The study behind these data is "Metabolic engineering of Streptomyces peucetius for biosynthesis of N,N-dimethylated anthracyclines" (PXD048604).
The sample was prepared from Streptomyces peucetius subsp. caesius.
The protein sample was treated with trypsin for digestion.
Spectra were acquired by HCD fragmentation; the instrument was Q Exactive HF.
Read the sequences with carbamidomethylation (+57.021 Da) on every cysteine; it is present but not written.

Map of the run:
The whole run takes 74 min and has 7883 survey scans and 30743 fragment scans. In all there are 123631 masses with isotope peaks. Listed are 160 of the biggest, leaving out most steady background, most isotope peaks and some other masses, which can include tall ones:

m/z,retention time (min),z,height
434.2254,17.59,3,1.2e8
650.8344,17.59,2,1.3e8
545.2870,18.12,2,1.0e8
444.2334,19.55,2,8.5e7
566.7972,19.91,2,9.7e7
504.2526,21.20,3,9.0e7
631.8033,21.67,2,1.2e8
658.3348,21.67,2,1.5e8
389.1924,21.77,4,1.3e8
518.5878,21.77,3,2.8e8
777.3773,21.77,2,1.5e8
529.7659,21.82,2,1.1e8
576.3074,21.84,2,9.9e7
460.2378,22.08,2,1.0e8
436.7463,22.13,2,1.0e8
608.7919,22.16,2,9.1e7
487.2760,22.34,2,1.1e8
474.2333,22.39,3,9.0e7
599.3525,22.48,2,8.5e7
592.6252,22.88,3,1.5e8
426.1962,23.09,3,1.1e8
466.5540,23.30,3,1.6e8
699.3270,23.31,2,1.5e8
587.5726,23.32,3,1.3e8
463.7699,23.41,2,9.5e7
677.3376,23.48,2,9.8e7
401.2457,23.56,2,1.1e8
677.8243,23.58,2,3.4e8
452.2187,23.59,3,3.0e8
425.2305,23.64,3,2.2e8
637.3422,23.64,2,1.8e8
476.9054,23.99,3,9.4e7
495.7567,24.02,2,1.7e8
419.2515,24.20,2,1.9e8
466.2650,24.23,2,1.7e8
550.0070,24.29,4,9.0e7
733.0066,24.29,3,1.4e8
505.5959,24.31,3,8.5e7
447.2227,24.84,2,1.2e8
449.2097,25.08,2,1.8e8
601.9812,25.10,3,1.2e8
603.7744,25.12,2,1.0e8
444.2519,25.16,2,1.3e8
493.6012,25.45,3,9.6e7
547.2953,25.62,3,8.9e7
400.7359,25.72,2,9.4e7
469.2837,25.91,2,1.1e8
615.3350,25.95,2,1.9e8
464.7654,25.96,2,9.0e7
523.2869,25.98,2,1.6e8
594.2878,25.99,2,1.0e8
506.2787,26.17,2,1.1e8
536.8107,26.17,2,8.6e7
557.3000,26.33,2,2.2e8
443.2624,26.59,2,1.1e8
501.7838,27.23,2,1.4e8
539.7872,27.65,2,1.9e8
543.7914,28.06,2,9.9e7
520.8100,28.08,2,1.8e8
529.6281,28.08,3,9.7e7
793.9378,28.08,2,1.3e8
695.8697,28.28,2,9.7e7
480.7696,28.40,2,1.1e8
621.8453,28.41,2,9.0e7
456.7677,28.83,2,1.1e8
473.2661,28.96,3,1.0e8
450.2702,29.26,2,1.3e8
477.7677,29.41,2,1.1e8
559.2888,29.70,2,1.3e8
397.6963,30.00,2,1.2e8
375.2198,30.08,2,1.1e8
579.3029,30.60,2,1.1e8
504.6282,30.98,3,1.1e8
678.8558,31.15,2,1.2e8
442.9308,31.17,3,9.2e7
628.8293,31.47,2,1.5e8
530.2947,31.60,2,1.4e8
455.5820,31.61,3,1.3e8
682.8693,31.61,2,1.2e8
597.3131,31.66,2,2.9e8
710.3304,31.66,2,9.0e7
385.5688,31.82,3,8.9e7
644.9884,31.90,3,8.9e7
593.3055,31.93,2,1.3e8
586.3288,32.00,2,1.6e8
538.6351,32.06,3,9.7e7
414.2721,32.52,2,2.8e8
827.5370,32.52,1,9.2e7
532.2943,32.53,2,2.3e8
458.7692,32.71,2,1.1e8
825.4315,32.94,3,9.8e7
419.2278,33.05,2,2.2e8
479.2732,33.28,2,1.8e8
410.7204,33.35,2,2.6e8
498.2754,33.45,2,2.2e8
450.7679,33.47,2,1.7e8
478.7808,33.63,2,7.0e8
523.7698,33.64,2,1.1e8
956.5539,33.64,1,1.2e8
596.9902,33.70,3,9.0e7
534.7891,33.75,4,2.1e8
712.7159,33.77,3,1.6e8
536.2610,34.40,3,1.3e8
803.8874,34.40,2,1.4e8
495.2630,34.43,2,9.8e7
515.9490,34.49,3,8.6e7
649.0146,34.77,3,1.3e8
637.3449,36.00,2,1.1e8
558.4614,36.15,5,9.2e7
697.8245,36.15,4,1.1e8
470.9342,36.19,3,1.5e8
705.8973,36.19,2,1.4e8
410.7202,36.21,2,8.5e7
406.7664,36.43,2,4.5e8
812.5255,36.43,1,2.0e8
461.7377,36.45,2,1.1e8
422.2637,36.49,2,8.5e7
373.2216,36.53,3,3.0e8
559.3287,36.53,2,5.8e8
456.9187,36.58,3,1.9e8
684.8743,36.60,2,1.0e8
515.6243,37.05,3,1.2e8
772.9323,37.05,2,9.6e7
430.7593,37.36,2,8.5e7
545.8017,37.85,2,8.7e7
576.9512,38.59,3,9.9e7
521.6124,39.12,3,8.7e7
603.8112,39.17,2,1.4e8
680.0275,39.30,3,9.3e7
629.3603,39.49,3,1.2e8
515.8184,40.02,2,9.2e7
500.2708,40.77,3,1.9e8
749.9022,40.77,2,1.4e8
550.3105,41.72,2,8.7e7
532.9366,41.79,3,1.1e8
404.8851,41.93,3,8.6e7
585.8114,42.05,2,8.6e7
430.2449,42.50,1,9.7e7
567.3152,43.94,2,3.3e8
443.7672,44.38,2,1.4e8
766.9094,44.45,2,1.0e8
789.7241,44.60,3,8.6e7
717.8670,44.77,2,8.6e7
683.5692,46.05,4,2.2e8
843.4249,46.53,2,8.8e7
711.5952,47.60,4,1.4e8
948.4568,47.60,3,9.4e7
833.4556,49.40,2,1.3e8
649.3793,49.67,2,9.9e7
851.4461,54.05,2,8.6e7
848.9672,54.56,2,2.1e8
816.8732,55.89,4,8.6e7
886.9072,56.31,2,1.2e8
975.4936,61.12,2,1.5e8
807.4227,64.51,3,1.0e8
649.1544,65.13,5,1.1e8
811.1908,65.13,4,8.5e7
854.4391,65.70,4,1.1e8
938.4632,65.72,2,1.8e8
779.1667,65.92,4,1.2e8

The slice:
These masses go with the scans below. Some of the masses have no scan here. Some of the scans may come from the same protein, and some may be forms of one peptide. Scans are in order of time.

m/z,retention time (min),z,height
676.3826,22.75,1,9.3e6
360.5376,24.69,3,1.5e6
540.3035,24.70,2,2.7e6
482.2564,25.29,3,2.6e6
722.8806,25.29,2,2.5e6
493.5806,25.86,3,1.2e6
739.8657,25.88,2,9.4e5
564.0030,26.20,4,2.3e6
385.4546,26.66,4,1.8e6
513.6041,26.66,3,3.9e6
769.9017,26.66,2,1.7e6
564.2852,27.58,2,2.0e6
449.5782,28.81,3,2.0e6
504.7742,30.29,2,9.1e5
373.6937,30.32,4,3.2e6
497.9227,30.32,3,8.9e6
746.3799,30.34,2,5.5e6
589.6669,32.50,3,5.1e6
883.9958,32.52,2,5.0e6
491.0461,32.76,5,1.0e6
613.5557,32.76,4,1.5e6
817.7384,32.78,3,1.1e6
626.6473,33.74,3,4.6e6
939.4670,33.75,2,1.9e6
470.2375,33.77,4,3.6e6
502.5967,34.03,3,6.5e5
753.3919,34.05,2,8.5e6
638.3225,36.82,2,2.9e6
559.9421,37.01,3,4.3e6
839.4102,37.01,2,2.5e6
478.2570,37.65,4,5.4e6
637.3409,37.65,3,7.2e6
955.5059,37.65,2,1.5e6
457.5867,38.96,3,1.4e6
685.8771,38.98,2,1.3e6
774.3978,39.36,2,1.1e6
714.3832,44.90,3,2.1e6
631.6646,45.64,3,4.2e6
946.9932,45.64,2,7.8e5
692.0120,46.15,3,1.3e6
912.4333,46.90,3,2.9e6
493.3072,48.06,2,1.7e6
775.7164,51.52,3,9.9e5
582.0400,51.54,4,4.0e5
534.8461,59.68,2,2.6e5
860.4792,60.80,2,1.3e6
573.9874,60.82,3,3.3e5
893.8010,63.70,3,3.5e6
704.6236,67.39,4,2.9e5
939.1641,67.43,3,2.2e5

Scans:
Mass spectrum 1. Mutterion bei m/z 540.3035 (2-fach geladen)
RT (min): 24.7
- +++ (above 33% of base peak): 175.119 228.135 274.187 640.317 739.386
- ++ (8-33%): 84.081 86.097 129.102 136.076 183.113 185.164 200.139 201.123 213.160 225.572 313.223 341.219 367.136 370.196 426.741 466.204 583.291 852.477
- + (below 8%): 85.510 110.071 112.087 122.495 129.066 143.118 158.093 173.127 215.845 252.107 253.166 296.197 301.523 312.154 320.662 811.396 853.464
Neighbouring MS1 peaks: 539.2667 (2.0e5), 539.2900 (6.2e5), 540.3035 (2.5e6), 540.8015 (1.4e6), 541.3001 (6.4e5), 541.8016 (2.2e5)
Peak labels: y1 (175.12), y2 (274.19), y5 (583.29), y6 (640.32), y6++ (320.66), y7 (739.39), y7++ (370.20), y8 (852.48), y8++ (426.74), b2 (129.07), b3 (228.14), b4 (341.22), y1-NH3 (158.09), a3 (200.14), a4 (313.22), internal-VL-CO (185.16), internal-VL (213.16), internal-GGH (252.11), internal-GGHD (367.14), imm(L/I) (86.10), imm(H) (110.07), imm(R-NH3) (112.09)
Ranked matches:
* GAVLVGGHDVR, firm
Source protein: ABC transporter ATP-binding protein/permease (OGH68_12480, A0ABY6I5E4)

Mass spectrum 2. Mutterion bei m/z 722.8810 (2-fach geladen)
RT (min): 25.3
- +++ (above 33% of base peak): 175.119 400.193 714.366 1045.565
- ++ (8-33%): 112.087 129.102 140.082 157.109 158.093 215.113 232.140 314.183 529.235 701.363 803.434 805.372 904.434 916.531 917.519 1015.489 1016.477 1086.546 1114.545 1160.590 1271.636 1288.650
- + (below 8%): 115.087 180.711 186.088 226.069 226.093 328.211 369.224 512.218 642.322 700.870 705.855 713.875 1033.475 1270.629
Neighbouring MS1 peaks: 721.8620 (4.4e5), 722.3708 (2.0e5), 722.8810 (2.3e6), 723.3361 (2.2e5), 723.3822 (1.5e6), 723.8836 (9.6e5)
Peak labels: y1 (175.12), y2 (232.14), y8 (803.43), y9 (916.53), y10 (1045.57), y11 (1160.59), y12 (1288.65), b3 (400.19), b4 (529.24), b5 (642.32), b9 (1015.49), b10 (1114.55), b12 (1270.63), y1-H2O (157.11), y1-NH3 (158.09), y2-NH3 (215.11), y3-NH3 (314.18), y12-NH3 (1271.64), precursor-H2O++ (713.88), precursor-NH3++ (714.37), internal-GQ (186.09), imm(R-NH3) (112.09)
Ranked matches:
* RQDELSTGQVVGR, firm
Source protein: ABC transporter ATP-binding protein/permease (OGH68_12480, A0ABY6I5E4)

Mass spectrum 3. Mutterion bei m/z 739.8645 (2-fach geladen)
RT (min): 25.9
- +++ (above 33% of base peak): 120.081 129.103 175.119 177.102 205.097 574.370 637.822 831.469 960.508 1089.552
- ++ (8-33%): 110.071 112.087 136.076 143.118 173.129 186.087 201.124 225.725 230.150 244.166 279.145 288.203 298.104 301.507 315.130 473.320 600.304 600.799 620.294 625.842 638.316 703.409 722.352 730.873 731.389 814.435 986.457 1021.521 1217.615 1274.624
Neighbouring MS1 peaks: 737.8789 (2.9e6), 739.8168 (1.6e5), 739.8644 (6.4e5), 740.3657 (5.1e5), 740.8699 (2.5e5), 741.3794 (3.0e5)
Peak labels: y1 (175.12), y2 (288.20), y4 (473.32), y5 (574.37), y6 (703.41), y7 (831.47), y8 (960.51), y9 (1089.55), y10 (1217.62), y11 (1274.62), y11++ (637.82), b2 (205.10), y7-NH3 (814.44), y10-H2O++ (600.30), y10-NH3++ (600.80), a2 (177.10), internal-GQ (186.09), internal-GQE (315.13), imm(R-NH3) (112.09), imm(F) (120.08)
Ranked matches:
* GFGQEEQETGKLR, firm
Source protein: ABC transporter ATP-binding protein/permease (OGH68_12480, A0ABY6I5E4)

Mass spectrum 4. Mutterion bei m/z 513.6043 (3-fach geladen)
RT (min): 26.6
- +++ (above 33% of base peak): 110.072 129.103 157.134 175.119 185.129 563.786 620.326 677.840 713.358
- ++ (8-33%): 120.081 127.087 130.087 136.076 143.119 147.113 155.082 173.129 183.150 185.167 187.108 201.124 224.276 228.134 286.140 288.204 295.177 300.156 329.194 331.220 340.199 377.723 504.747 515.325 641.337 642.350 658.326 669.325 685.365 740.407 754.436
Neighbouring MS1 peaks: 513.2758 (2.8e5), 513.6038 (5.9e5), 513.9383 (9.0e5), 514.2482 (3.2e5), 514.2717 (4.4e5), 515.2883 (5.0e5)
Peak labels: y1 (175.12), y2 (331.22), y9++ (563.79), y10++ (620.33), y11++ (677.84), y12++ (713.36), b2 (185.13), b3 (300.16), y5-NH3 (685.37), y11-NH3++ (669.33), a2 (157.13), internal-DIG (286.14), imm(H) (110.07)
Ranked matches:
* LADIGTHEELERR, firm
Source protein: ABC transporter ATP-binding protein/permease (OGH68_12480, A0ABY6I5E4)

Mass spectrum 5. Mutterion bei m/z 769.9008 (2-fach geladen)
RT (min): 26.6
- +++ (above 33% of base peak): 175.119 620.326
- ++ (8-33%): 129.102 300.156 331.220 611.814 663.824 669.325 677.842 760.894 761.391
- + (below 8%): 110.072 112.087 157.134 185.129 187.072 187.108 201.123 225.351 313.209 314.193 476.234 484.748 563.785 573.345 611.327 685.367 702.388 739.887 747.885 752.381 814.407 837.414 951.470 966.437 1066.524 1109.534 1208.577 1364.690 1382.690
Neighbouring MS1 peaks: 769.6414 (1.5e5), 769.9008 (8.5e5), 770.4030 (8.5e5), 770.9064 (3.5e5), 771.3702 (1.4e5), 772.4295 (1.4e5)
Same neutral mass as scan 4, in a different charge state and at about the same time. Recurring here: that scan's b2, b3, y1, y2, y9++, y10++ and y11++.
Peak labels: y1 (175.12), y2 (331.22), y4 (573.35), y5 (702.39), y7++ (484.75), y9++ (563.79), y10++ (620.33), y11++ (677.84), b2 (185.13), b3 (300.16), b8 (837.41), b9 (966.44), b11 (1208.58), b12 (1364.69), y2-H2O (313.21), y2-NH3 (314.19), y5-NH3 (685.37), y6-NH3 (814.41), y7-NH3 (951.47), y7-NH3++ (476.23), y9-NH3 (1109.53), y10-H2O++ (611.33), y10-NH3++ (611.81), y11-NH3++ (669.33), a2 (157.13), precursor-H2O++ (760.89), precursor-NH3++ (761.39), internal-AD (187.07), imm(H) (110.07), imm(R-NH3) (112.09)
Ranked matches:
* LADIGTHEELERR, firm
Source protein: ABC transporter ATP-binding protein/permease (OGH68_12480, A0ABY6I5E4)

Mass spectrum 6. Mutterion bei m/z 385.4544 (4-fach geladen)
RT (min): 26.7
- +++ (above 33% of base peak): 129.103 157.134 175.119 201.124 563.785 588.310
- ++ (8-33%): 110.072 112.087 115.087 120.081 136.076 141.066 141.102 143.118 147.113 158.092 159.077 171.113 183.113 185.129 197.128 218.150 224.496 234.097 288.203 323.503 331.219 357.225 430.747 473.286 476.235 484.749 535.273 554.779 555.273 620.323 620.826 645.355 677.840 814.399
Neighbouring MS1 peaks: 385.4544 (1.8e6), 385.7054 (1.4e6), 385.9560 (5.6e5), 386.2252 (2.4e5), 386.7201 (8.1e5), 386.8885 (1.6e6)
The same neutral mass as scan 5, at another charge and at about the same time. Recurring here: scan 5's b2, y1, y2, y7++, y9++, y10++ and y11++.
Peak labels: y1 (175.12), y2 (331.22), y7++ (484.75), y7+++ (323.50), y8++ (535.27), y9++ (563.79), y10++ (620.32), y11++ (677.84), b2 (185.13), y1-NH3 (158.09), y6-NH3 (814.40), y7-NH3++ (476.24), y9-H2O++ (554.78), y9-NH3++ (555.27), a2 (157.13), internal-GT-H2O (141.07), internal-IG-CO (143.12), internal-GT (159.08), internal-IG (171.11), imm(H) (110.07), imm(R-NH3) (112.09), y10++ 13C (620.83)
Ranked matches:
* LADIGTHEELERR, firm
Source protein: ABC transporter ATP-binding protein/permease (OGH68_12480, A0ABY6I5E4)

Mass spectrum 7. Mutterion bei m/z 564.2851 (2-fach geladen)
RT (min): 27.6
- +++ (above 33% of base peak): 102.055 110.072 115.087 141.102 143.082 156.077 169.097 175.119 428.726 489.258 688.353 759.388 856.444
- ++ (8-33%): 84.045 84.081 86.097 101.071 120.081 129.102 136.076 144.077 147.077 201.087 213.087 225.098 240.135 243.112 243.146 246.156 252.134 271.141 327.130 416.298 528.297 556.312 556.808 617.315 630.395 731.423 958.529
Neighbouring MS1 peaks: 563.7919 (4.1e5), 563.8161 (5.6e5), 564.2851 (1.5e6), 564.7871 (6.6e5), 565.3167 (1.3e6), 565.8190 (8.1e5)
Peak labels: y1 (175.12), y2 (246.16), y4 (489.26), y5 (617.32), y6 (688.35), y7 (759.39), y8 (856.44), y8++ (428.73), b2 (143.08), a2 (115.09), internal-PA-CO (141.10), internal-PA (169.10), internal-AE (201.09), internal-PAA (240.14), internal-AAQ (271.14), imm(E-H2O) (84.05), imm(Q) (101.07), imm(E) (102.06)
Ranked matches:
* AAEPAAQGWAR, firm
Source protein: ABC transporter ATP-binding protein/permease (OGH68_12480, A0ABY6I5E4)

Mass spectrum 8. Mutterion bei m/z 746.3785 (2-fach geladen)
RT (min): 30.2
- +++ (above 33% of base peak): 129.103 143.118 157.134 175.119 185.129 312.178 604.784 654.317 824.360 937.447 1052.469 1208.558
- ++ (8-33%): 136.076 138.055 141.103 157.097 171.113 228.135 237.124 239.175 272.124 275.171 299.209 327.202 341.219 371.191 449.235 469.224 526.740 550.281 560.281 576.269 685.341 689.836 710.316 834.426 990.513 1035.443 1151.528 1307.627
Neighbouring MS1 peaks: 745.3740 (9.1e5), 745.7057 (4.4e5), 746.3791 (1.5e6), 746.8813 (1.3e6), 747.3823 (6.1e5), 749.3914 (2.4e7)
Peak labels: y1 (175.12), y2 (312.18), y3 (449.24), y4 (550.28), y5 (710.32), y6 (824.36), y7 (937.45), y7++ (469.22), y8 (1052.47), y8++ (526.74), y9 (1151.53), y9++ (576.27), y10 (1208.56), y10++ (604.78), y11 (1307.63), y11++ (654.32), y12++ (689.84), b2 (185.13), b4 (341.22), y8-NH3 (1035.44), a2 (157.13), internal-VG-CO (129.10), internal-AV-CO (143.12), internal-VG (157.10), internal-AV (171.11), internal-LN (228.14), internal-GVD (272.12), internal-AVGV (327.20), internal-VGVD (371.19)
Ranked matches:
* IAVGVDLNCTHHR, good
* LAVGVDLNCTHHR, speculative
Source protein: Hotdog fold thioesterase (OGH68_08650, A0ABY6I733)

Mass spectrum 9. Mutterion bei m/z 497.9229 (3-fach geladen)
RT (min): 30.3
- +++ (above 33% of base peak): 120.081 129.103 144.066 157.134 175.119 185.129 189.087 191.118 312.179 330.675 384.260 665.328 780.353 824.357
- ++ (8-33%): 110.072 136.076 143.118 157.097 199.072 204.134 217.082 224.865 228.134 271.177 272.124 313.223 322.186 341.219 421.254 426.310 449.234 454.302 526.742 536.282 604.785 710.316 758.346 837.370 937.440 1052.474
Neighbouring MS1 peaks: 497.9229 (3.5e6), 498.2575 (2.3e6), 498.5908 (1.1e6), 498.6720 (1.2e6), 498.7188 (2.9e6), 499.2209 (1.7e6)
The same neutral mass as scan 8, in a different charge state and at about the same time. Shared peaks include that scan's y2, y3, y5, y6, y7, y8, y8++ and y10++.
Peak labels: y1 (175.12), y2 (312.18), y3 (449.23), y5 (710.32), y6 (824.36), y7 (937.44), y8 (1052.47), y8++ (526.74), y10++ (604.79), b2 (185.13), b4 (341.22), a2 (157.13), a4 (313.22), internal-AVG (228.13), internal-GVD (272.12), imm(H) (110.07)
Ranked matches:
* IAVGVDLNCTHHR, good
* LAVGVDLNCTHHR, speculative
Source protein: Hotdog fold thioesterase (OGH68_08650, A0ABY6I733)
Looks chimeric with: DTDEDVFR/2 at m/z 498.72, with b2 (217.08), y2 (322.19), y3 (421.25), y4 (536.28), y5 (665.33), y6 (780.35)

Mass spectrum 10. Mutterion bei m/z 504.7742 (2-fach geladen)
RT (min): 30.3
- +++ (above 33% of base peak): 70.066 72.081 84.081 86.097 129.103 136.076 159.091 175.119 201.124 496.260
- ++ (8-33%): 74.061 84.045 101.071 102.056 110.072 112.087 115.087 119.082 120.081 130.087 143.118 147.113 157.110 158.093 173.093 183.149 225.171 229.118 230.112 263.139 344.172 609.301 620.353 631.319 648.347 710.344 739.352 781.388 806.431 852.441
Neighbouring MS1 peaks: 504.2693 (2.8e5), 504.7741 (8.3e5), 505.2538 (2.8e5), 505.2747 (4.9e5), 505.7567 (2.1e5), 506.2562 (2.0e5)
Peak labels: y1 (175.12), y6 (739.35), y7 (852.44), b6 (648.35), y1-H2O (157.11), y1-NH3 (158.09), y2-NH3 (344.17), b6-NH3 (631.32), a6 (620.35), precursor-NH3++ (496.26), internal-LS (201.12), imm(L/I) (86.10), imm(R-NH3) (112.09), imm(Y) (136.08), imm(W) (159.09)
Ranked matches:
* RLSGYAWR, firm
Source protein: ABC transporter ATP-binding protein/permease (OGH68_12480, A0ABY6I5E4)

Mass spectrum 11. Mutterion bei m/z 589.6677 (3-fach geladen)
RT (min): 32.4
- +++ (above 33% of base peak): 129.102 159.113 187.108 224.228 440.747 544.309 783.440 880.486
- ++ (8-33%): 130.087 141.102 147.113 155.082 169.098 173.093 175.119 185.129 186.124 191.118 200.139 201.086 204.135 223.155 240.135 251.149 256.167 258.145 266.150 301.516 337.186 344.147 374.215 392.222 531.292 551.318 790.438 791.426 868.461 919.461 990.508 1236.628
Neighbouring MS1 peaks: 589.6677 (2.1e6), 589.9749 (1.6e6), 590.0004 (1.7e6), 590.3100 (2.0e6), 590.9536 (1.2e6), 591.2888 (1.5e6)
Peak labels: y1 (147.11), y2 (204.14), y6 (544.31), y9 (783.44), y9++ (392.22), y10 (880.49), y10++ (440.75), b2 (185.13), b3 (256.17), b6 (551.32), y1-H2O (129.10), y1-NH3 (130.09), y2-H2O (186.12), y2-NH3 (187.11), internal-PAA (240.14), internal-PPA (266.15), internal-PPAA (337.19), internal-PPPPAA (531.29)
Ranked matches:
* IAATPPPPAAPPAAPAATGK, good

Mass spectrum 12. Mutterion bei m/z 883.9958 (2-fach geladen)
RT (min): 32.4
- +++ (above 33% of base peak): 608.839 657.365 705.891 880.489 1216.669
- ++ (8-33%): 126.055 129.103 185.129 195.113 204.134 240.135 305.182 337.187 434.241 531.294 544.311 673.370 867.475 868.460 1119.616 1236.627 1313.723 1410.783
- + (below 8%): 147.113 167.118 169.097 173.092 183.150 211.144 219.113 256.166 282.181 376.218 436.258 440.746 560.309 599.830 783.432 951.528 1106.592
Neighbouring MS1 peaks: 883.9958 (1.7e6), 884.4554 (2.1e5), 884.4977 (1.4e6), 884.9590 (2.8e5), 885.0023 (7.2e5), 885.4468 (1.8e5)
The same neutral mass as scan 11, at another charge and at about the same time. Recurring here: scan 11's b2, b3, y1, y2, y6, y9, y10 and y10++.
Peak labels: y1 (147.11), y2 (204.13), y3 (305.18), y4 (376.22), y6 (544.31), y9 (783.43), y10 (880.49), y10++ (440.75), y11 (951.53), y13 (1119.62), y13++ (560.31), y14 (1216.67), y14++ (608.84), y15 (1313.72), y15++ (657.37), y16 (1410.78), y16++ (705.89), b2 (185.13), b3 (256.17), y1-H2O (129.10), y14-H2O++ (599.83), b2-H2O (167.12), b5-H2O (436.26), internal-PA (169.10), internal-AT (173.09), internal-PP (195.11), internal-PAA (240.14), internal-PPAA (337.19), internal-PPPAA (434.24), internal-PPPPAA (531.29)
Ranked matches:
* IAATPPPPAAPPAAPAATGK, firm

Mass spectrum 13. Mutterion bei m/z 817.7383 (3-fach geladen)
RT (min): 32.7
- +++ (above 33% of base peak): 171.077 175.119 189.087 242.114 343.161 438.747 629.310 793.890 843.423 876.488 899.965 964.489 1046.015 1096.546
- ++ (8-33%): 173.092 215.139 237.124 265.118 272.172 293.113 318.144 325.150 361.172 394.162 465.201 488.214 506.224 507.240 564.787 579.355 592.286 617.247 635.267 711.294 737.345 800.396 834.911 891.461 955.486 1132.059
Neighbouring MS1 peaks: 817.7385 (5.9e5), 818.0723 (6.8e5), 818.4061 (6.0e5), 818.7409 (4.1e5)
Peak labels: y1 (175.12), y5 (592.29), y7 (876.49), y7++ (438.75), y9++ (564.79), y10++ (629.31), y12++ (737.35), y13++ (793.89), y14++ (843.42), y15++ (899.97), y16++ (964.49), y17++ (1046.02), y18++ (1096.55), y19++ (1132.06), b2 (189.09), b4 (361.17), y14-NH3++ (834.91), y15-NH3++ (891.46), y16-H2O++ (955.49), b2-H2O (171.08), b3-H2O (242.11), b4-H2O (343.16), b5-H2O (506.22), b6-H2O (635.27), internal-TA (173.09), internal-IT (215.14), internal-TY-CO (237.12), internal-TY (265.12), internal-YE (293.11), internal-TYE (394.16), internal-ATYE (465.20)
Ranked matches:
* STATYEIVITDEHDKRVCSAR, firm
Source protein: Hotdog fold thioesterase (OGH68_08650, A0ABY6I733)

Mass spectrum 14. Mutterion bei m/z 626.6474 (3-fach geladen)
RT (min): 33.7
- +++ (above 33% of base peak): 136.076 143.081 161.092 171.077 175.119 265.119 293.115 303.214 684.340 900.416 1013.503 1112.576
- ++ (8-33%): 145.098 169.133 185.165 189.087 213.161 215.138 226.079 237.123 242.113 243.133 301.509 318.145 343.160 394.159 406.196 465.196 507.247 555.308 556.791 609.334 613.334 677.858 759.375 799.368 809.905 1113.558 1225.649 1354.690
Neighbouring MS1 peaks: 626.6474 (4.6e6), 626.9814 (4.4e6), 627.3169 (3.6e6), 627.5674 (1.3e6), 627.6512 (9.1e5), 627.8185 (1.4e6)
Compared with scan 13, the neutral mass is about 573.27 Da lighter. The peaks in common include scan 13's b2 and y1. Moved by the same mass, divided by the ion's charge: that scan's y7 to 303.21 (y2 here), y13++ to 507.25 (y8++ here), y14++ to 556.79 (y9++ here), y15++ to 613.33 (y10++ here), y16++ to 677.86 (y11++ here).
Peak labels: y1 (175.12), y2 (303.21), y4 (555.31), y5 (684.34), y6 (799.37), y7 (900.42), y8 (1013.50), y8++ (507.25), y9 (1112.58), y9++ (556.79), y10 (1225.65), y10++ (613.33), y11 (1354.69), y11++ (677.86), y12++ (759.38), y13++ (809.91), b2 (189.09), b2-H2O (171.08), b3-H2O (242.11), b4-H2O (343.16), a2 (161.09), internal-IV-CO (185.17), internal-IV (213.16), internal-IT (215.14), internal-TY-CO (237.12), internal-EI (243.13), internal-TY (265.12), internal-YE (293.12), internal-TYE (394.16), internal-YEI (406.20), internal-ATYE (465.20), imm(Y) (136.08)
Ranked matches:
* STATYEIVITDEHDKR, firm
Source protein: Hotdog fold thioesterase (OGH68_08650, A0ABY6I733)

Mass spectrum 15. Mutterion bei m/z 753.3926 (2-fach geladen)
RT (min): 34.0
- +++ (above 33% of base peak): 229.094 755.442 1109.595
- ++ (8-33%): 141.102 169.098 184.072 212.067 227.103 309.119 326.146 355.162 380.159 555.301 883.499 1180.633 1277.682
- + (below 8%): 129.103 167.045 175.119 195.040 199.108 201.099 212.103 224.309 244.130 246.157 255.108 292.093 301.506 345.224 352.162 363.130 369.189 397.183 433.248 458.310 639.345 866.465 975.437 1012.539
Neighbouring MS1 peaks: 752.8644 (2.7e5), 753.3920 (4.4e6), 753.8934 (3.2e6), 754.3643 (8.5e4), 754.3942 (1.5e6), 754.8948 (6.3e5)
Peak labels: y1 (175.12), y2 (246.16), y3 (345.22), y4 (458.31), y7 (755.44), y8 (883.50), y9 (1012.54), y10 (1109.60), y10++ (555.30), y11 (1180.63), y12 (1277.68), y12++ (639.35), b2 (229.09), b3 (326.15), b4 (397.18), y8-NH3 (866.47), y8-H2O++ (433.25), b2-NH3 (212.07), b3-NH3 (309.12), b4-NH3 (380.16), a2 (201.10), a4 (369.19), internal-PA-CO (141.10), internal-PA (169.10), internal-PE-CO (199.11), internal-NP (212.10), internal-PE (227.10), internal-PEQ (355.16)
Ranked matches:
* NNPAPEQPAELVAR, firm

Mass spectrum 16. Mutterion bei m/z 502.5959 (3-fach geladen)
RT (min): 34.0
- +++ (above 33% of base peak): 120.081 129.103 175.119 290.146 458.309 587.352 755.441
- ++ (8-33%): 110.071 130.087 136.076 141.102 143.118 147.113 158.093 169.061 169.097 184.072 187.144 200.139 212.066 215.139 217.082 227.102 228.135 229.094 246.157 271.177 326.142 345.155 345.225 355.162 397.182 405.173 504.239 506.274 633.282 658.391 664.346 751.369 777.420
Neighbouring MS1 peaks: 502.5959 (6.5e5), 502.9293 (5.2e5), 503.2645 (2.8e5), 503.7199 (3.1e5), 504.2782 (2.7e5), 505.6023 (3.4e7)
The same neutral mass as scan 15, at another charge and at about the same time. The peaks in common include that scan's b2, b4, y1, y2, y3, y4 and y7.
Peak labels: y1 (175.12), y2 (246.16), y3 (345.23), y4 (458.31), y5 (587.35), y6 (658.39), y7 (755.44), b2 (229.09), b4 (397.18), y1-NH3 (158.09), b2-NH3 (212.07), internal-PEQ (355.16)
Ranked matches:
* NNPAPEQPAELVAR, firm

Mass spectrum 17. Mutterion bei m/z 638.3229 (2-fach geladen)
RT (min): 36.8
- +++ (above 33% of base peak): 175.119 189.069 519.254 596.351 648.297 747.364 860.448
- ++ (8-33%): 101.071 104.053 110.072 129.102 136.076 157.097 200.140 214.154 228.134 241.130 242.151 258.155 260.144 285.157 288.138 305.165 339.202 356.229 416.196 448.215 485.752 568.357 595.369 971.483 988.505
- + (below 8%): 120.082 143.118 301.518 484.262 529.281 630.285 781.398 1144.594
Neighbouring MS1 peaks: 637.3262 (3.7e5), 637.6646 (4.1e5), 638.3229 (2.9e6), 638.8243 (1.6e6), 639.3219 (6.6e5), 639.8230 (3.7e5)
Peak labels: y1 (175.12), y4 (448.22), y5 (519.25), y6 (648.30), y7 (747.36), y8 (860.45), y9 (988.51), y11 (1144.59), b2 (189.07), b3 (288.14), b4 (416.20), b5 (529.28), y6-H2O (630.29), y9-NH3 (971.48), y9-H2O++ (485.75), a3 (260.14), internal-GV-CO (129.10), internal-GV (157.10), internal-VQ-CO (200.14), internal-QI-CO (214.15), internal-VQ (228.13), internal-QI (242.15), internal-GVQ (285.16), imm(Q) (101.07), imm(M) (104.05)
Ranked matches:
* MGVQIVEASADR, firm
Source protein: Hotdog fold thioesterase (OGH68_08650, A0ABY6I733)

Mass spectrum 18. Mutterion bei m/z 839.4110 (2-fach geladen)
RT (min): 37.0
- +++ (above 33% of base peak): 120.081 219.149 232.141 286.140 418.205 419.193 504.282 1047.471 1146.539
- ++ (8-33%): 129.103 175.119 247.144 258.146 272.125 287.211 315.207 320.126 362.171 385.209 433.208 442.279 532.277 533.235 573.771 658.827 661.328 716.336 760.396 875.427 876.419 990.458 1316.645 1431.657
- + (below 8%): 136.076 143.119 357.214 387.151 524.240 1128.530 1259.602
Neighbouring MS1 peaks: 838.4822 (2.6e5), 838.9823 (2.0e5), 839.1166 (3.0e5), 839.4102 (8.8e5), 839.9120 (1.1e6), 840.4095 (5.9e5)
Peak labels: y1 (175.12), y2 (232.14), y4 (418.21), y5 (533.24), y6 (661.33), y7 (760.40), y8 (875.43), y9 (990.46), y10 (1047.47), y10++ (524.24), y11 (1146.54), y11++ (573.77), y13 (1316.65), y13++ (658.83), y14++ (716.34), b2 (247.14), b3 (362.17), b4 (419.19), b5 (532.28), y11-H2O (1128.53), a2 (219.15), a5 (504.28), internal-VDG (272.13), internal-DGI (286.14), internal-VDGI (385.21), internal-VGDD (387.15), imm(F) (120.08)
Ranked matches:
* FVDGIVGDDVKDADGR, firm

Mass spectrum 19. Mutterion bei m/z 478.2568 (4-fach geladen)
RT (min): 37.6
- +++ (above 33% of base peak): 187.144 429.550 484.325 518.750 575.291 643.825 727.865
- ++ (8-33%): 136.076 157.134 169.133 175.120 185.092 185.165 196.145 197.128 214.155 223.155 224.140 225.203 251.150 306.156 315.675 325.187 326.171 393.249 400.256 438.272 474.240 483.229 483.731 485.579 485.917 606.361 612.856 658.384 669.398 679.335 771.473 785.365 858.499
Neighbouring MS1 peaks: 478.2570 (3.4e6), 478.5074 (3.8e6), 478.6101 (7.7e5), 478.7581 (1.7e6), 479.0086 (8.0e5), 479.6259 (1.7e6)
Peak labels: y1 (175.12), y6 (474.24), y7++ (315.68), y10++ (483.23), y11++ (518.75), y12++ (575.29), y13++ (643.83), y13+++ (429.55), y14++ (679.34), y15++ (727.87), y15+++ (485.58), y9-NH3 (785.37), b2-H2O (224.14), b3-H2O (325.19), b3-NH3 (326.17), b4-H2O (438.27), b6-H2O (606.36), a2 (214.16), internal-HL-CO (223.16), internal-HL (251.15), internal-PAH (306.16), imm(Y) (136.08), y10++ 13C (483.73), y15+++ 13C (485.92)
Ranked matches:
* QLTIPAHLAYGDRGAGGGR, firm

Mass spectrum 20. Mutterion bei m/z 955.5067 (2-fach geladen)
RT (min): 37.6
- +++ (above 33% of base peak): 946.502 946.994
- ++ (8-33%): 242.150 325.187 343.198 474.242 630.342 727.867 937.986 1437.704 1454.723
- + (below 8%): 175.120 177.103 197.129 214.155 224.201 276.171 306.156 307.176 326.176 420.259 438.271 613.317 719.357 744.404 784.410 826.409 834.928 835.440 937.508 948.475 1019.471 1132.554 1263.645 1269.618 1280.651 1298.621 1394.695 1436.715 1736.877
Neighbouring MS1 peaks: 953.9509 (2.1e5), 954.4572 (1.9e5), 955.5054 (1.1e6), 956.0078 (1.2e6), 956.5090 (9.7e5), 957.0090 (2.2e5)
Same neutral mass as scan 19, in a different charge state and at about the same time. The peaks in common include that scan's y1, y6 and y15++.
Peak labels: y1 (175.12), y6 (474.24), y7 (630.34), y15 (1454.72), y15++ (727.87), y16++ (784.41), y17++ (834.93), b2 (242.15), b3 (343.20), b12 (1280.65), y7-NH3 (613.32), y11-NH3 (1019.47), y12-NH3 (1132.55), y13-NH3 (1269.62), y15-H2O (1436.72), y15-NH3 (1437.70), y15-NH3++ (719.36), b3-H2O (325.19), b4-H2O (438.27), b7-NH3 (744.40), b12-NH3 (1263.65), a2 (214.16), precursor-H2O++ (946.50), precursor-NH3++ (946.99), internal-PAH (306.16)
Ranked matches:
* QLTIPAHLAYGDRGAGGGR, good

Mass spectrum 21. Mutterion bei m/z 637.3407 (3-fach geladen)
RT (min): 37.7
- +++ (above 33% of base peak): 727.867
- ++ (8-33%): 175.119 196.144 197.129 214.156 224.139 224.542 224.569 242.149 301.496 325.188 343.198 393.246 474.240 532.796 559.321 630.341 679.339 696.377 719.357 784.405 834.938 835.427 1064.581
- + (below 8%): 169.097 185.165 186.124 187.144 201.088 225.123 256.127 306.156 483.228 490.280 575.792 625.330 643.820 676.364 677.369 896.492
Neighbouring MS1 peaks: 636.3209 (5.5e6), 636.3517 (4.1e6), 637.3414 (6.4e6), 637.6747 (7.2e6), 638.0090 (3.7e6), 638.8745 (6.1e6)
The same neutral mass as scan 20, in a different charge state and at about the same time. Shared peaks include scan 20's b2, b3, y1, y6, y7, y15++, y16++ and y17++.
Peak labels: y1 (175.12), y6 (474.24), y7 (630.34), y10++ (483.23), y13++ (643.82), y14++ (679.34), y15++ (727.87), y16++ (784.41), y17++ (834.94), b2 (242.15), b3 (343.20), y15-NH3++ (719.36), b2-H2O (224.14), b2-NH3 (225.12), b3-H2O (325.19), a2 (214.16), internal-PA (169.10), internal-PAH (306.16)
Ranked matches:
* QLTIPAHLAYGDRGAGGGR, firm

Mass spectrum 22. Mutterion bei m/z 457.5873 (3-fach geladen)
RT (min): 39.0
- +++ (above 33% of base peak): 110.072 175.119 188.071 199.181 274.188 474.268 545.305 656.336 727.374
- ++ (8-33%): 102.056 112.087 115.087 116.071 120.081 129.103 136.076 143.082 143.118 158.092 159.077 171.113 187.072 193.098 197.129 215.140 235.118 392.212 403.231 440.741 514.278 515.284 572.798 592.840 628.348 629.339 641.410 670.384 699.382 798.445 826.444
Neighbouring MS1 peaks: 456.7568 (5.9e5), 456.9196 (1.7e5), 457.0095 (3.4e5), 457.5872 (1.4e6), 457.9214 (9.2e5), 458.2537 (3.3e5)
Peak labels: y1 (175.12), y2 (274.19), y3 (403.23), y4 (474.27), y5 (545.31), y11++ (592.84), b2 (187.07), b6 (656.34), b7 (727.37), b8 (826.44), y1-NH3 (158.09), a2 (159.08), a7 (699.38), a8 (798.45), internal-AA-CO (115.09), internal-AA (143.08), internal-AV-CO (143.12), internal-AV (171.11), imm(E) (102.06), imm(R-NH3) (112.09)
Ranked matches:
* DAARLEAVAAEVR, firm

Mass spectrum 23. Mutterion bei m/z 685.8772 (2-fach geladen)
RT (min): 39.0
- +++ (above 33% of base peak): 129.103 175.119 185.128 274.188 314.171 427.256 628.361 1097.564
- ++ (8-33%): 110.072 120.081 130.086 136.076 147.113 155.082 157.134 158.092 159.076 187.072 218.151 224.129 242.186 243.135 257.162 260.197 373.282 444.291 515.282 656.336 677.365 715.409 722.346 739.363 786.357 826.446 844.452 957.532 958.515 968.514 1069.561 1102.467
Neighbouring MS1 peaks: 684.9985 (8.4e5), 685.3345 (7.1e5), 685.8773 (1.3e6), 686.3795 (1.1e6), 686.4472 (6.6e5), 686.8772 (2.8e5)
The same neutral mass as scan 22, in a different charge state and at about the same time. Shared peaks include that scan's b2, b6, b8, y1 and y2.
Peak labels: y1 (175.12), y2 (274.19), y7 (715.41), y8 (844.45), y9 (957.53), y12++ (628.36), b2 (187.07), b6 (656.34), b8 (826.45), b10 (968.51), b11 (1097.56), y1-NH3 (158.09), y2-NH3 (257.16), a2 (159.08), a11 (1069.56), precursor-NH3++ (677.37), internal-LE (243.14), internal-LEA (314.17)
Ranked matches:
* DAARLEAVAAEVR, firm

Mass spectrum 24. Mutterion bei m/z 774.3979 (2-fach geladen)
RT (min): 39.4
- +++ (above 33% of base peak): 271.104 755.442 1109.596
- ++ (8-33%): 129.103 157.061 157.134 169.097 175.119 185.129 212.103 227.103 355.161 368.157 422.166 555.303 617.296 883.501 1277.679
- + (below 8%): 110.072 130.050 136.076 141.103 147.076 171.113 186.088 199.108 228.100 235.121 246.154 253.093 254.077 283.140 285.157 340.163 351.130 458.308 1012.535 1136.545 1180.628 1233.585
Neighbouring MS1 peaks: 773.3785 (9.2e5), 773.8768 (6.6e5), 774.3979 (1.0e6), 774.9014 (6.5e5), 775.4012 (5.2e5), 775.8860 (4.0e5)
Against scan 15, the neutral mass is about 42.01 Da heavier. Recurring here: scan 15's y4, y7, y8, y9, y10, y10++, y11 and y12. Moved by the same mass: scan 15's b2 to 271.10, b3 to 368.16.
Peak labels: y1 (175.12), y2 (246.15), y4 (458.31), y7 (755.44), y8 (883.50), y9 (1012.54), y10 (1109.60), y10++ (555.30), y11 (1180.63), y12 (1277.68), b1 (157.06), b2 (271.10), b3 (368.16), b2-H2O (253.09), b2-NH3 (254.08), b3-NH3 (351.13), b4-NH3 (422.17), a3 (340.16), internal-PA-CO (141.10), internal-PA (169.10), internal-VA (171.11), internal-PE-CO (199.11), internal-NP (212.10), internal-PE (227.10), internal-NPA (283.14), internal-PEQ (355.16)
Ranked matches:
* [Acetyl]-NNPAPEQPAELVAR, firm

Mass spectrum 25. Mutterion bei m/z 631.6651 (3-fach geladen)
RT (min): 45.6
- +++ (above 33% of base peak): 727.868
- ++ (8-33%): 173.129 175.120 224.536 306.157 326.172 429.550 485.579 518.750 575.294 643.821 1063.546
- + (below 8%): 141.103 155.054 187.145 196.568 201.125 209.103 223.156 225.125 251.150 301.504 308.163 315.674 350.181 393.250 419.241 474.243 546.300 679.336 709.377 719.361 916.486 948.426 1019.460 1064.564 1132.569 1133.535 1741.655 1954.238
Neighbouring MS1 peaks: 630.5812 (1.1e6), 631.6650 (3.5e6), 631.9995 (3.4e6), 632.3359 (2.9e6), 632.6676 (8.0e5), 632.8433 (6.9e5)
Relative to scan 19, the neutral mass is about 17.02 Da lighter. The peaks in common include scan 19's y1, y6, y7++, y11++, y12++, y13++, y14++ and y15++.
Peak labels: y1 (175.12), y6 (474.24), y7++ (315.67), y11++ (518.75), y12++ (575.29), y13++ (643.82), y14++ (679.34), y15++ (727.87), b2 (225.13), b3 (326.17), b10++ (546.30), y10-NH3 (948.43), y11-NH3 (1019.46), y15-NH3++ (719.36), b3-H2O (308.16), internal-AH (209.10), internal-HL-CO (223.16), internal-HL (251.15), internal-PAH (306.16), internal-IPAH (419.24)
Ranked matches:
* [Gln->pyro-Glu]-QLTIPAHLAYGDRGAGGGR, firm

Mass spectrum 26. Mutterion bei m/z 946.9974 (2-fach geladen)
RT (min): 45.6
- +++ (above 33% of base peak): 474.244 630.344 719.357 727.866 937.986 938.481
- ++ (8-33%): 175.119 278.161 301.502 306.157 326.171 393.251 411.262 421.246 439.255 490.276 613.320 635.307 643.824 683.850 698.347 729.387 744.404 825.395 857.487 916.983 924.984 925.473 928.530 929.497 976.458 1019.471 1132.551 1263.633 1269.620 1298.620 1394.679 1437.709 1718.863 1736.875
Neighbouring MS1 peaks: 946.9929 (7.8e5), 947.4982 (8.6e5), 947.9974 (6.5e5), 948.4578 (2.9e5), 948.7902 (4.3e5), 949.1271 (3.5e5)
The same neutral mass as scan 25, at another charge and at about the same time. Shared peaks include that scan's b3, y1, y6, y13++ and y15++.
Peak labels: y1 (175.12), y6 (474.24), y7 (630.34), y13++ (643.82), y15++ (727.87), b3 (326.17), b4 (439.26), b7 (744.40), b8 (857.49), b9 (928.53), b12 (1263.63), b18 (1718.86), y7-NH3 (613.32), y11-NH3 (1019.47), y12-NH3 (1132.55), y13-NH3 (1269.62), y13-NH3++ (635.31), y15-NH3 (1437.71), y15-NH3++ (719.36), b4-H2O (421.25), a4 (411.26), precursor-H2O++ (937.99), precursor-NH3++ (938.48), internal-PAH (306.16), internal-PAHLA (490.28)
Ranked matches:
* [Gln->pyro-Glu]-QLTIPAHLAYGDRGAGGGR, firm

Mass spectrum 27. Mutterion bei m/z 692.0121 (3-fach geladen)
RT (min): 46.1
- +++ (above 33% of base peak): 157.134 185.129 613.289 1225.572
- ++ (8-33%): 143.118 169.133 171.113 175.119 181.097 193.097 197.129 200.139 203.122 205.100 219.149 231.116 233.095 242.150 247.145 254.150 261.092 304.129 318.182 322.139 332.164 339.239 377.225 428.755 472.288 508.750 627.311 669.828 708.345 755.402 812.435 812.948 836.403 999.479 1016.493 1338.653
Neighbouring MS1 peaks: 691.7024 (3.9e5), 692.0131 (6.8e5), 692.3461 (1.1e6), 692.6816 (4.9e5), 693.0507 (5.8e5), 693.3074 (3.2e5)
Peak labels: y1 (175.12), y5 (627.31), y6 (755.40), y8 (999.48), y10 (1225.57), y10++ (613.29), y11 (1338.65), y11++ (669.83), b2 (185.13), b3 (242.15), a2 (157.13), internal-LG-CO (143.12), internal-LG (171.11), internal-MV-CO (203.12), internal-TM-CO (205.10), internal-MV (231.12), internal-TM (233.10), internal-GYT-H2O (304.13), internal-GYT (322.14), internal-TMV (332.16)
Ranked matches:
* ALGYTMVLPEEDKYSTTR, good

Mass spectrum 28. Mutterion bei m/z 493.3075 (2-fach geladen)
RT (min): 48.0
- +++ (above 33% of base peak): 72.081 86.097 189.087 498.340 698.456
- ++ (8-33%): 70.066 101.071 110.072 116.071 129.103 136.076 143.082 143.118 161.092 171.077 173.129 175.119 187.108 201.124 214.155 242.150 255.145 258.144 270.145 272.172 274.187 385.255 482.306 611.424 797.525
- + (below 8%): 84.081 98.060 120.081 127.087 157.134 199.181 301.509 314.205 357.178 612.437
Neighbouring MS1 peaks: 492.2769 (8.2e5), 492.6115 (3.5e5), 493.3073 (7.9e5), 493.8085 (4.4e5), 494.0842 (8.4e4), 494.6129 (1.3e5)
Peak labels: y1 (175.12), y2 (272.17), y3 (385.26), y4 (498.34), y5 (611.42), y6 (698.46), y7 (797.53), b2 (189.09), y2-NH3 (255.15), b2-H2O (171.08), b3-H2O (270.15), b4-H2O (357.18), a2 (161.09), internal-TV-CO (173.13), internal-VS (187.11), internal-TV (201.12), internal-SLL (314.21), imm(P) (70.07), imm(V) (72.08), imm(L/I) (86.10)
Ranked matches:
* STVSLLLPR, firm
Source protein: ABC transporter ATP-binding protein/permease (OGH68_12480, A0ABY6I5E4)

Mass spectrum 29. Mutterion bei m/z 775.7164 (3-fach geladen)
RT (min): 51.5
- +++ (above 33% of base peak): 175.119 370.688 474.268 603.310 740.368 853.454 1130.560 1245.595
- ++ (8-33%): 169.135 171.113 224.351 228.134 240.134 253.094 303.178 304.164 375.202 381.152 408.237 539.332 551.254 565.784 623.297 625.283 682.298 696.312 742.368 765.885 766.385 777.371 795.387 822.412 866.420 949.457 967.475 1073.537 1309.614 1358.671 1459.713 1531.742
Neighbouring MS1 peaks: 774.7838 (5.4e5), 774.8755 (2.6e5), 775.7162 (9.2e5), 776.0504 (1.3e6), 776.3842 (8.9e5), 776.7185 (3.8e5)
Peak labels: y1 (175.12), y2 (304.16), y3 (375.20), y4 (474.27), y5 (603.31), y6 (740.37), y6++ (370.69), y7 (853.45), y9 (1073.54), y10 (1130.56), y10++ (565.78), y11 (1245.60), y11++ (623.30), y12 (1358.67), y13 (1459.71), y14++ (765.89), b2 (171.11), b3 (228.13), b6 (551.25), b7 (682.30), b8 (795.39), b9 (866.42), b10 (967.48), b14 (1309.61), b8-H2O (777.37), b10-H2O (949.46), internal-HD (253.09), internal-GAHD (381.15), y14++ 13C (766.39)
Ranked matches:
* AVGAHDMIATLDGGYLHEVAER, firm
Source protein: ABC transporter ATP-binding protein/permease (OGH68_12480, A0ABY6I5E4)

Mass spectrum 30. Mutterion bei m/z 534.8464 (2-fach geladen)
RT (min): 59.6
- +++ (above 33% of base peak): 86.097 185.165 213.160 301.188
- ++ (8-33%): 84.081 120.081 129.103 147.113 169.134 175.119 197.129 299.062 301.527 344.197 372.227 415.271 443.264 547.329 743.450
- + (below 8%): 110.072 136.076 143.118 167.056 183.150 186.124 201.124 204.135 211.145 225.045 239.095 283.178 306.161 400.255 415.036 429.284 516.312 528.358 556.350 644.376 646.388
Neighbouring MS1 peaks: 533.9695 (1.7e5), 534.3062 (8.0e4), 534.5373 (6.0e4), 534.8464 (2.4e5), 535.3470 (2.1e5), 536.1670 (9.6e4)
Peak labels: y1 (147.11), y2 (204.14), y3 (301.19), y4 (400.26), y5 (547.33), y6 (646.39), y7 (743.45), y7++ (372.23), b2 (213.16), y1-H2O (129.10), y2-H2O (186.12), y3-H2O (283.18), a2 (185.17), internal-PV-CO (169.13), internal-LP-CO (183.15), internal-PV (197.13), internal-LP (211.15), internal-PVF (344.20), internal-PVFV (443.26), imm(K-NH3) (84.08), imm(L/I) (86.10), imm(F) (120.08)
Ranked matches:
* LVLPVFVPGK, firm

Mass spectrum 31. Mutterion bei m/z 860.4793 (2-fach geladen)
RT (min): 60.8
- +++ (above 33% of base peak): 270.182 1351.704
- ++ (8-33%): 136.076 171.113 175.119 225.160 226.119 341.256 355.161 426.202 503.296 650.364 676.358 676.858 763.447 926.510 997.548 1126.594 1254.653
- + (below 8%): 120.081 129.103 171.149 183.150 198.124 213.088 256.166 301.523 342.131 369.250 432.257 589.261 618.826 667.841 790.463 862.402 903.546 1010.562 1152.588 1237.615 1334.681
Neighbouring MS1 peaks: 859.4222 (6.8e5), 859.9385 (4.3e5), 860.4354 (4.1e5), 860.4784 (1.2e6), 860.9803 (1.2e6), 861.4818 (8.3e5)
Peak labels: y1 (175.12), y4 (432.26), y5 (503.30), y6 (650.36), y7 (763.45), y8 (926.51), y9 (997.55), y10 (1126.59), y11 (1254.65), y12 (1351.70), y12++ (676.36), b2 (171.11), b3 (270.18), b4 (369.25), y11-NH3 (1237.62), y11-H2O++ (618.83), y12-NH3 (1334.68), y12-NH3++ (667.84), a4 (341.26), internal-PQ-CO (198.12), internal-PQ (226.12), internal-GVV (256.17), internal-PQE (355.16), internal-PQEA (426.20), internal-PQEAY (589.26), imm(F) (120.08), imm(Y) (136.08), y12++ 13C (676.86)
Ranked matches:
* LGVVPQEAYLFAGTVR, firm
Source protein: ABC transporter ATP-binding protein/permease (OGH68_12480, A0ABY6I5E4)

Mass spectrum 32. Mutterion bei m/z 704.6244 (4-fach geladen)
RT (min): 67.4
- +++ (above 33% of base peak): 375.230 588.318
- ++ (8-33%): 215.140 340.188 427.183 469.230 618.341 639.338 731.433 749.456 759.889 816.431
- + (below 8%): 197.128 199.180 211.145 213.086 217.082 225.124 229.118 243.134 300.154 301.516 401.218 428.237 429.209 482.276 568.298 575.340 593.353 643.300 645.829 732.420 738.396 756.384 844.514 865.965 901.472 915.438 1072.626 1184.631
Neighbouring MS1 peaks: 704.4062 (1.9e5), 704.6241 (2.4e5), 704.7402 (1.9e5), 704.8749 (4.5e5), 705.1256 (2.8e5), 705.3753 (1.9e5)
Peak labels: y6 (749.46), y6++ (375.23), y8++ (482.28), y10++ (588.32), y11++ (645.83), y12+++ (469.23), y13++ (759.89), y14++ (816.43), y15++ (865.97), y16++ (901.47), b2 (243.13), b3 (300.15), b8 (915.44), b11 (1184.63), y6-NH3 (732.42), b2-H2O (225.12), b4-H2O (429.21), b6-H2O (639.34), a2 (215.14), internal-PL (211.15), internal-DP (213.09), internal-EV (229.12), internal-PLE (340.19), internal-DPDV (427.18), internal-PLEEV (568.30), internal-PRAHL (575.34)
Ranked matches:
* ELGFPLEEVAVLLDDPDVDPRAHLR, firm
Looks chimeric with: VQSAEQIVALDLLLTQIEK/3 at m/z 704.41, with b6 (643.30), y6 (731.43), b7 (756.38), y7 (844.51), y9 (1072.63)

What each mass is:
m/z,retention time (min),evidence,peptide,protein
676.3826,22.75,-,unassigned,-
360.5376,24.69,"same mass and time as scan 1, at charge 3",GAVLVGGHDVR,ABC transporter ATP-binding protein/permease (A0ABY6I5E4)
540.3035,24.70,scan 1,GAVLVGGHDVR,ABC transporter ATP-binding protein/permease (A0ABY6I5E4)
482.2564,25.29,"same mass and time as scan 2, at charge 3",RQDELSTGQVVGR,ABC transporter ATP-binding protein/permease (A0ABY6I5E4)
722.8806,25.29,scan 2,RQDELSTGQVVGR,ABC transporter ATP-binding protein/permease (A0ABY6I5E4)
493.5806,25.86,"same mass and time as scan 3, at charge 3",GFGQEEQETGKLR,ABC transporter ATP-binding protein/permease (A0ABY6I5E4)
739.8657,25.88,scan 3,GFGQEEQETGKLR,ABC transporter ATP-binding protein/permease (A0ABY6I5E4)
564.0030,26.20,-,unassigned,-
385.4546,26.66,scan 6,LADIGTHEELERR,ABC transporter ATP-binding protein/permease (A0ABY6I5E4)
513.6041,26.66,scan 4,LADIGTHEELERR,ABC transporter ATP-binding protein/permease (A0ABY6I5E4)
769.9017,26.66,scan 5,LADIGTHEELERR,ABC transporter ATP-binding protein/permease (A0ABY6I5E4)
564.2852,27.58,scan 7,AAEPAAQGWAR,ABC transporter ATP-binding protein/permease (A0ABY6I5E4)
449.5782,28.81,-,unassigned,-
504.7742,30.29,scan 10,RLSGYAWR,ABC transporter ATP-binding protein/permease (A0ABY6I5E4)
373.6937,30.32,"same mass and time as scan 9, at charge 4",IAVGVDLNCTHHR,Hotdog fold thioesterase (A0ABY6I733)
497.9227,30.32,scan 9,IAVGVDLNCTHHR,Hotdog fold thioesterase (A0ABY6I733)
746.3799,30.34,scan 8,IAVGVDLNCTHHR,Hotdog fold thioesterase (A0ABY6I733)
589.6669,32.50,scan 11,IAATPPPPAAPPAAPAATGK,-
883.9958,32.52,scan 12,IAATPPPPAAPPAAPAATGK,-
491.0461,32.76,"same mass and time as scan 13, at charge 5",STATYEIVITDEHDKRVCSAR,Hotdog fold thioesterase (A0ABY6I733)
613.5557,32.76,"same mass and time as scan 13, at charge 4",STATYEIVITDEHDKRVCSAR,Hotdog fold thioesterase (A0ABY6I733)
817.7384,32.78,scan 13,STATYEIVITDEHDKRVCSAR,Hotdog fold thioesterase (A0ABY6I733)
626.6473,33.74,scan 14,STATYEIVITDEHDKR,Hotdog fold thioesterase (A0ABY6I733)
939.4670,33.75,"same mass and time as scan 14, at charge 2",STATYEIVITDEHDKR,Hotdog fold thioesterase (A0ABY6I733)
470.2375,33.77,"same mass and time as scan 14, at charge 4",STATYEIVITDEHDKR,Hotdog fold thioesterase (A0ABY6I733)
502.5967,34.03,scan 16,NNPAPEQPAELVAR,-
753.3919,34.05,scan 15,NNPAPEQPAELVAR,-
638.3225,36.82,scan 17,MGVQIVEASADR,Hotdog fold thioesterase (A0ABY6I733)
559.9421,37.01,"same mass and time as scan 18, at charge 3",FVDGIVGDDVKDADGR,-
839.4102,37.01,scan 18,FVDGIVGDDVKDADGR,-
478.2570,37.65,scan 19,QLTIPAHLAYGDRGAGGGR,-
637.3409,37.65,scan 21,QLTIPAHLAYGDRGAGGGR,-
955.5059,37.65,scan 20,QLTIPAHLAYGDRGAGGGR,-
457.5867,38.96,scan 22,DAARLEAVAAEVR,-
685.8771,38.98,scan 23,DAARLEAVAAEVR,-
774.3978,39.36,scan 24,[Acetyl]-NNPAPEQPAELVAR,-
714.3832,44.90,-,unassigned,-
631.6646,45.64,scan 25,[Gln->pyro-Glu]-QLTIPAHLAYGDRGAGGGR,-
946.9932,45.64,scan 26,[Gln->pyro-Glu]-QLTIPAHLAYGDRGAGGGR,-
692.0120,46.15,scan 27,ALGYTMVLPEEDKYSTTR,-
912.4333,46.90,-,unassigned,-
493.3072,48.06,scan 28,STVSLLLPR,ABC transporter ATP-binding protein/permease (A0ABY6I5E4)
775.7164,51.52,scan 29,AVGAHDMIATLDGGYLHEVAER,ABC transporter ATP-binding protein/permease (A0ABY6I5E4)
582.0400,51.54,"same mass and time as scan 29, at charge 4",AVGAHDMIATLDGGYLHEVAER,ABC transporter ATP-binding protein/permease (A0ABY6I5E4)
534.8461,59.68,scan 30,LVLPVFVPGK,-
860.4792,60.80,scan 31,LGVVPQEAYLFAGTVR,ABC transporter ATP-binding protein/permease (A0ABY6I5E4)
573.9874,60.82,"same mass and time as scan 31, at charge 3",LGVVPQEAYLFAGTVR,ABC transporter ATP-binding protein/permease (A0ABY6I5E4)
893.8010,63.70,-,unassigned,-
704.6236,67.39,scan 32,ELGFPLEEVAVLLDDPDVDPRAHLR,-
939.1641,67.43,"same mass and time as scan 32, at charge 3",ELGFPLEEVAVLLDDPDVDPRAHLR,-

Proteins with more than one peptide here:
- Scans 1, 2, 3, 4, 5, 6, 7, 10, 28, 29 and 31: 9 peptides of ABC transporter ATP-binding protein/permease (OGH68_12480, A0ABY6I5E4). These scans cover residues 2-20, 112-124, 215-227, 379-387, 394-404, 551-563, 1078-1093 and 1114-1135 of its 1253 residues.
- Scans 8, 9, 13, 14 and 17: 4 peptides of Hotdog fold thioesterase (OGH68_08650, A0ABY6I733). These scans cover residues 37-48, 91-103 and 122-142 of its 153 residues.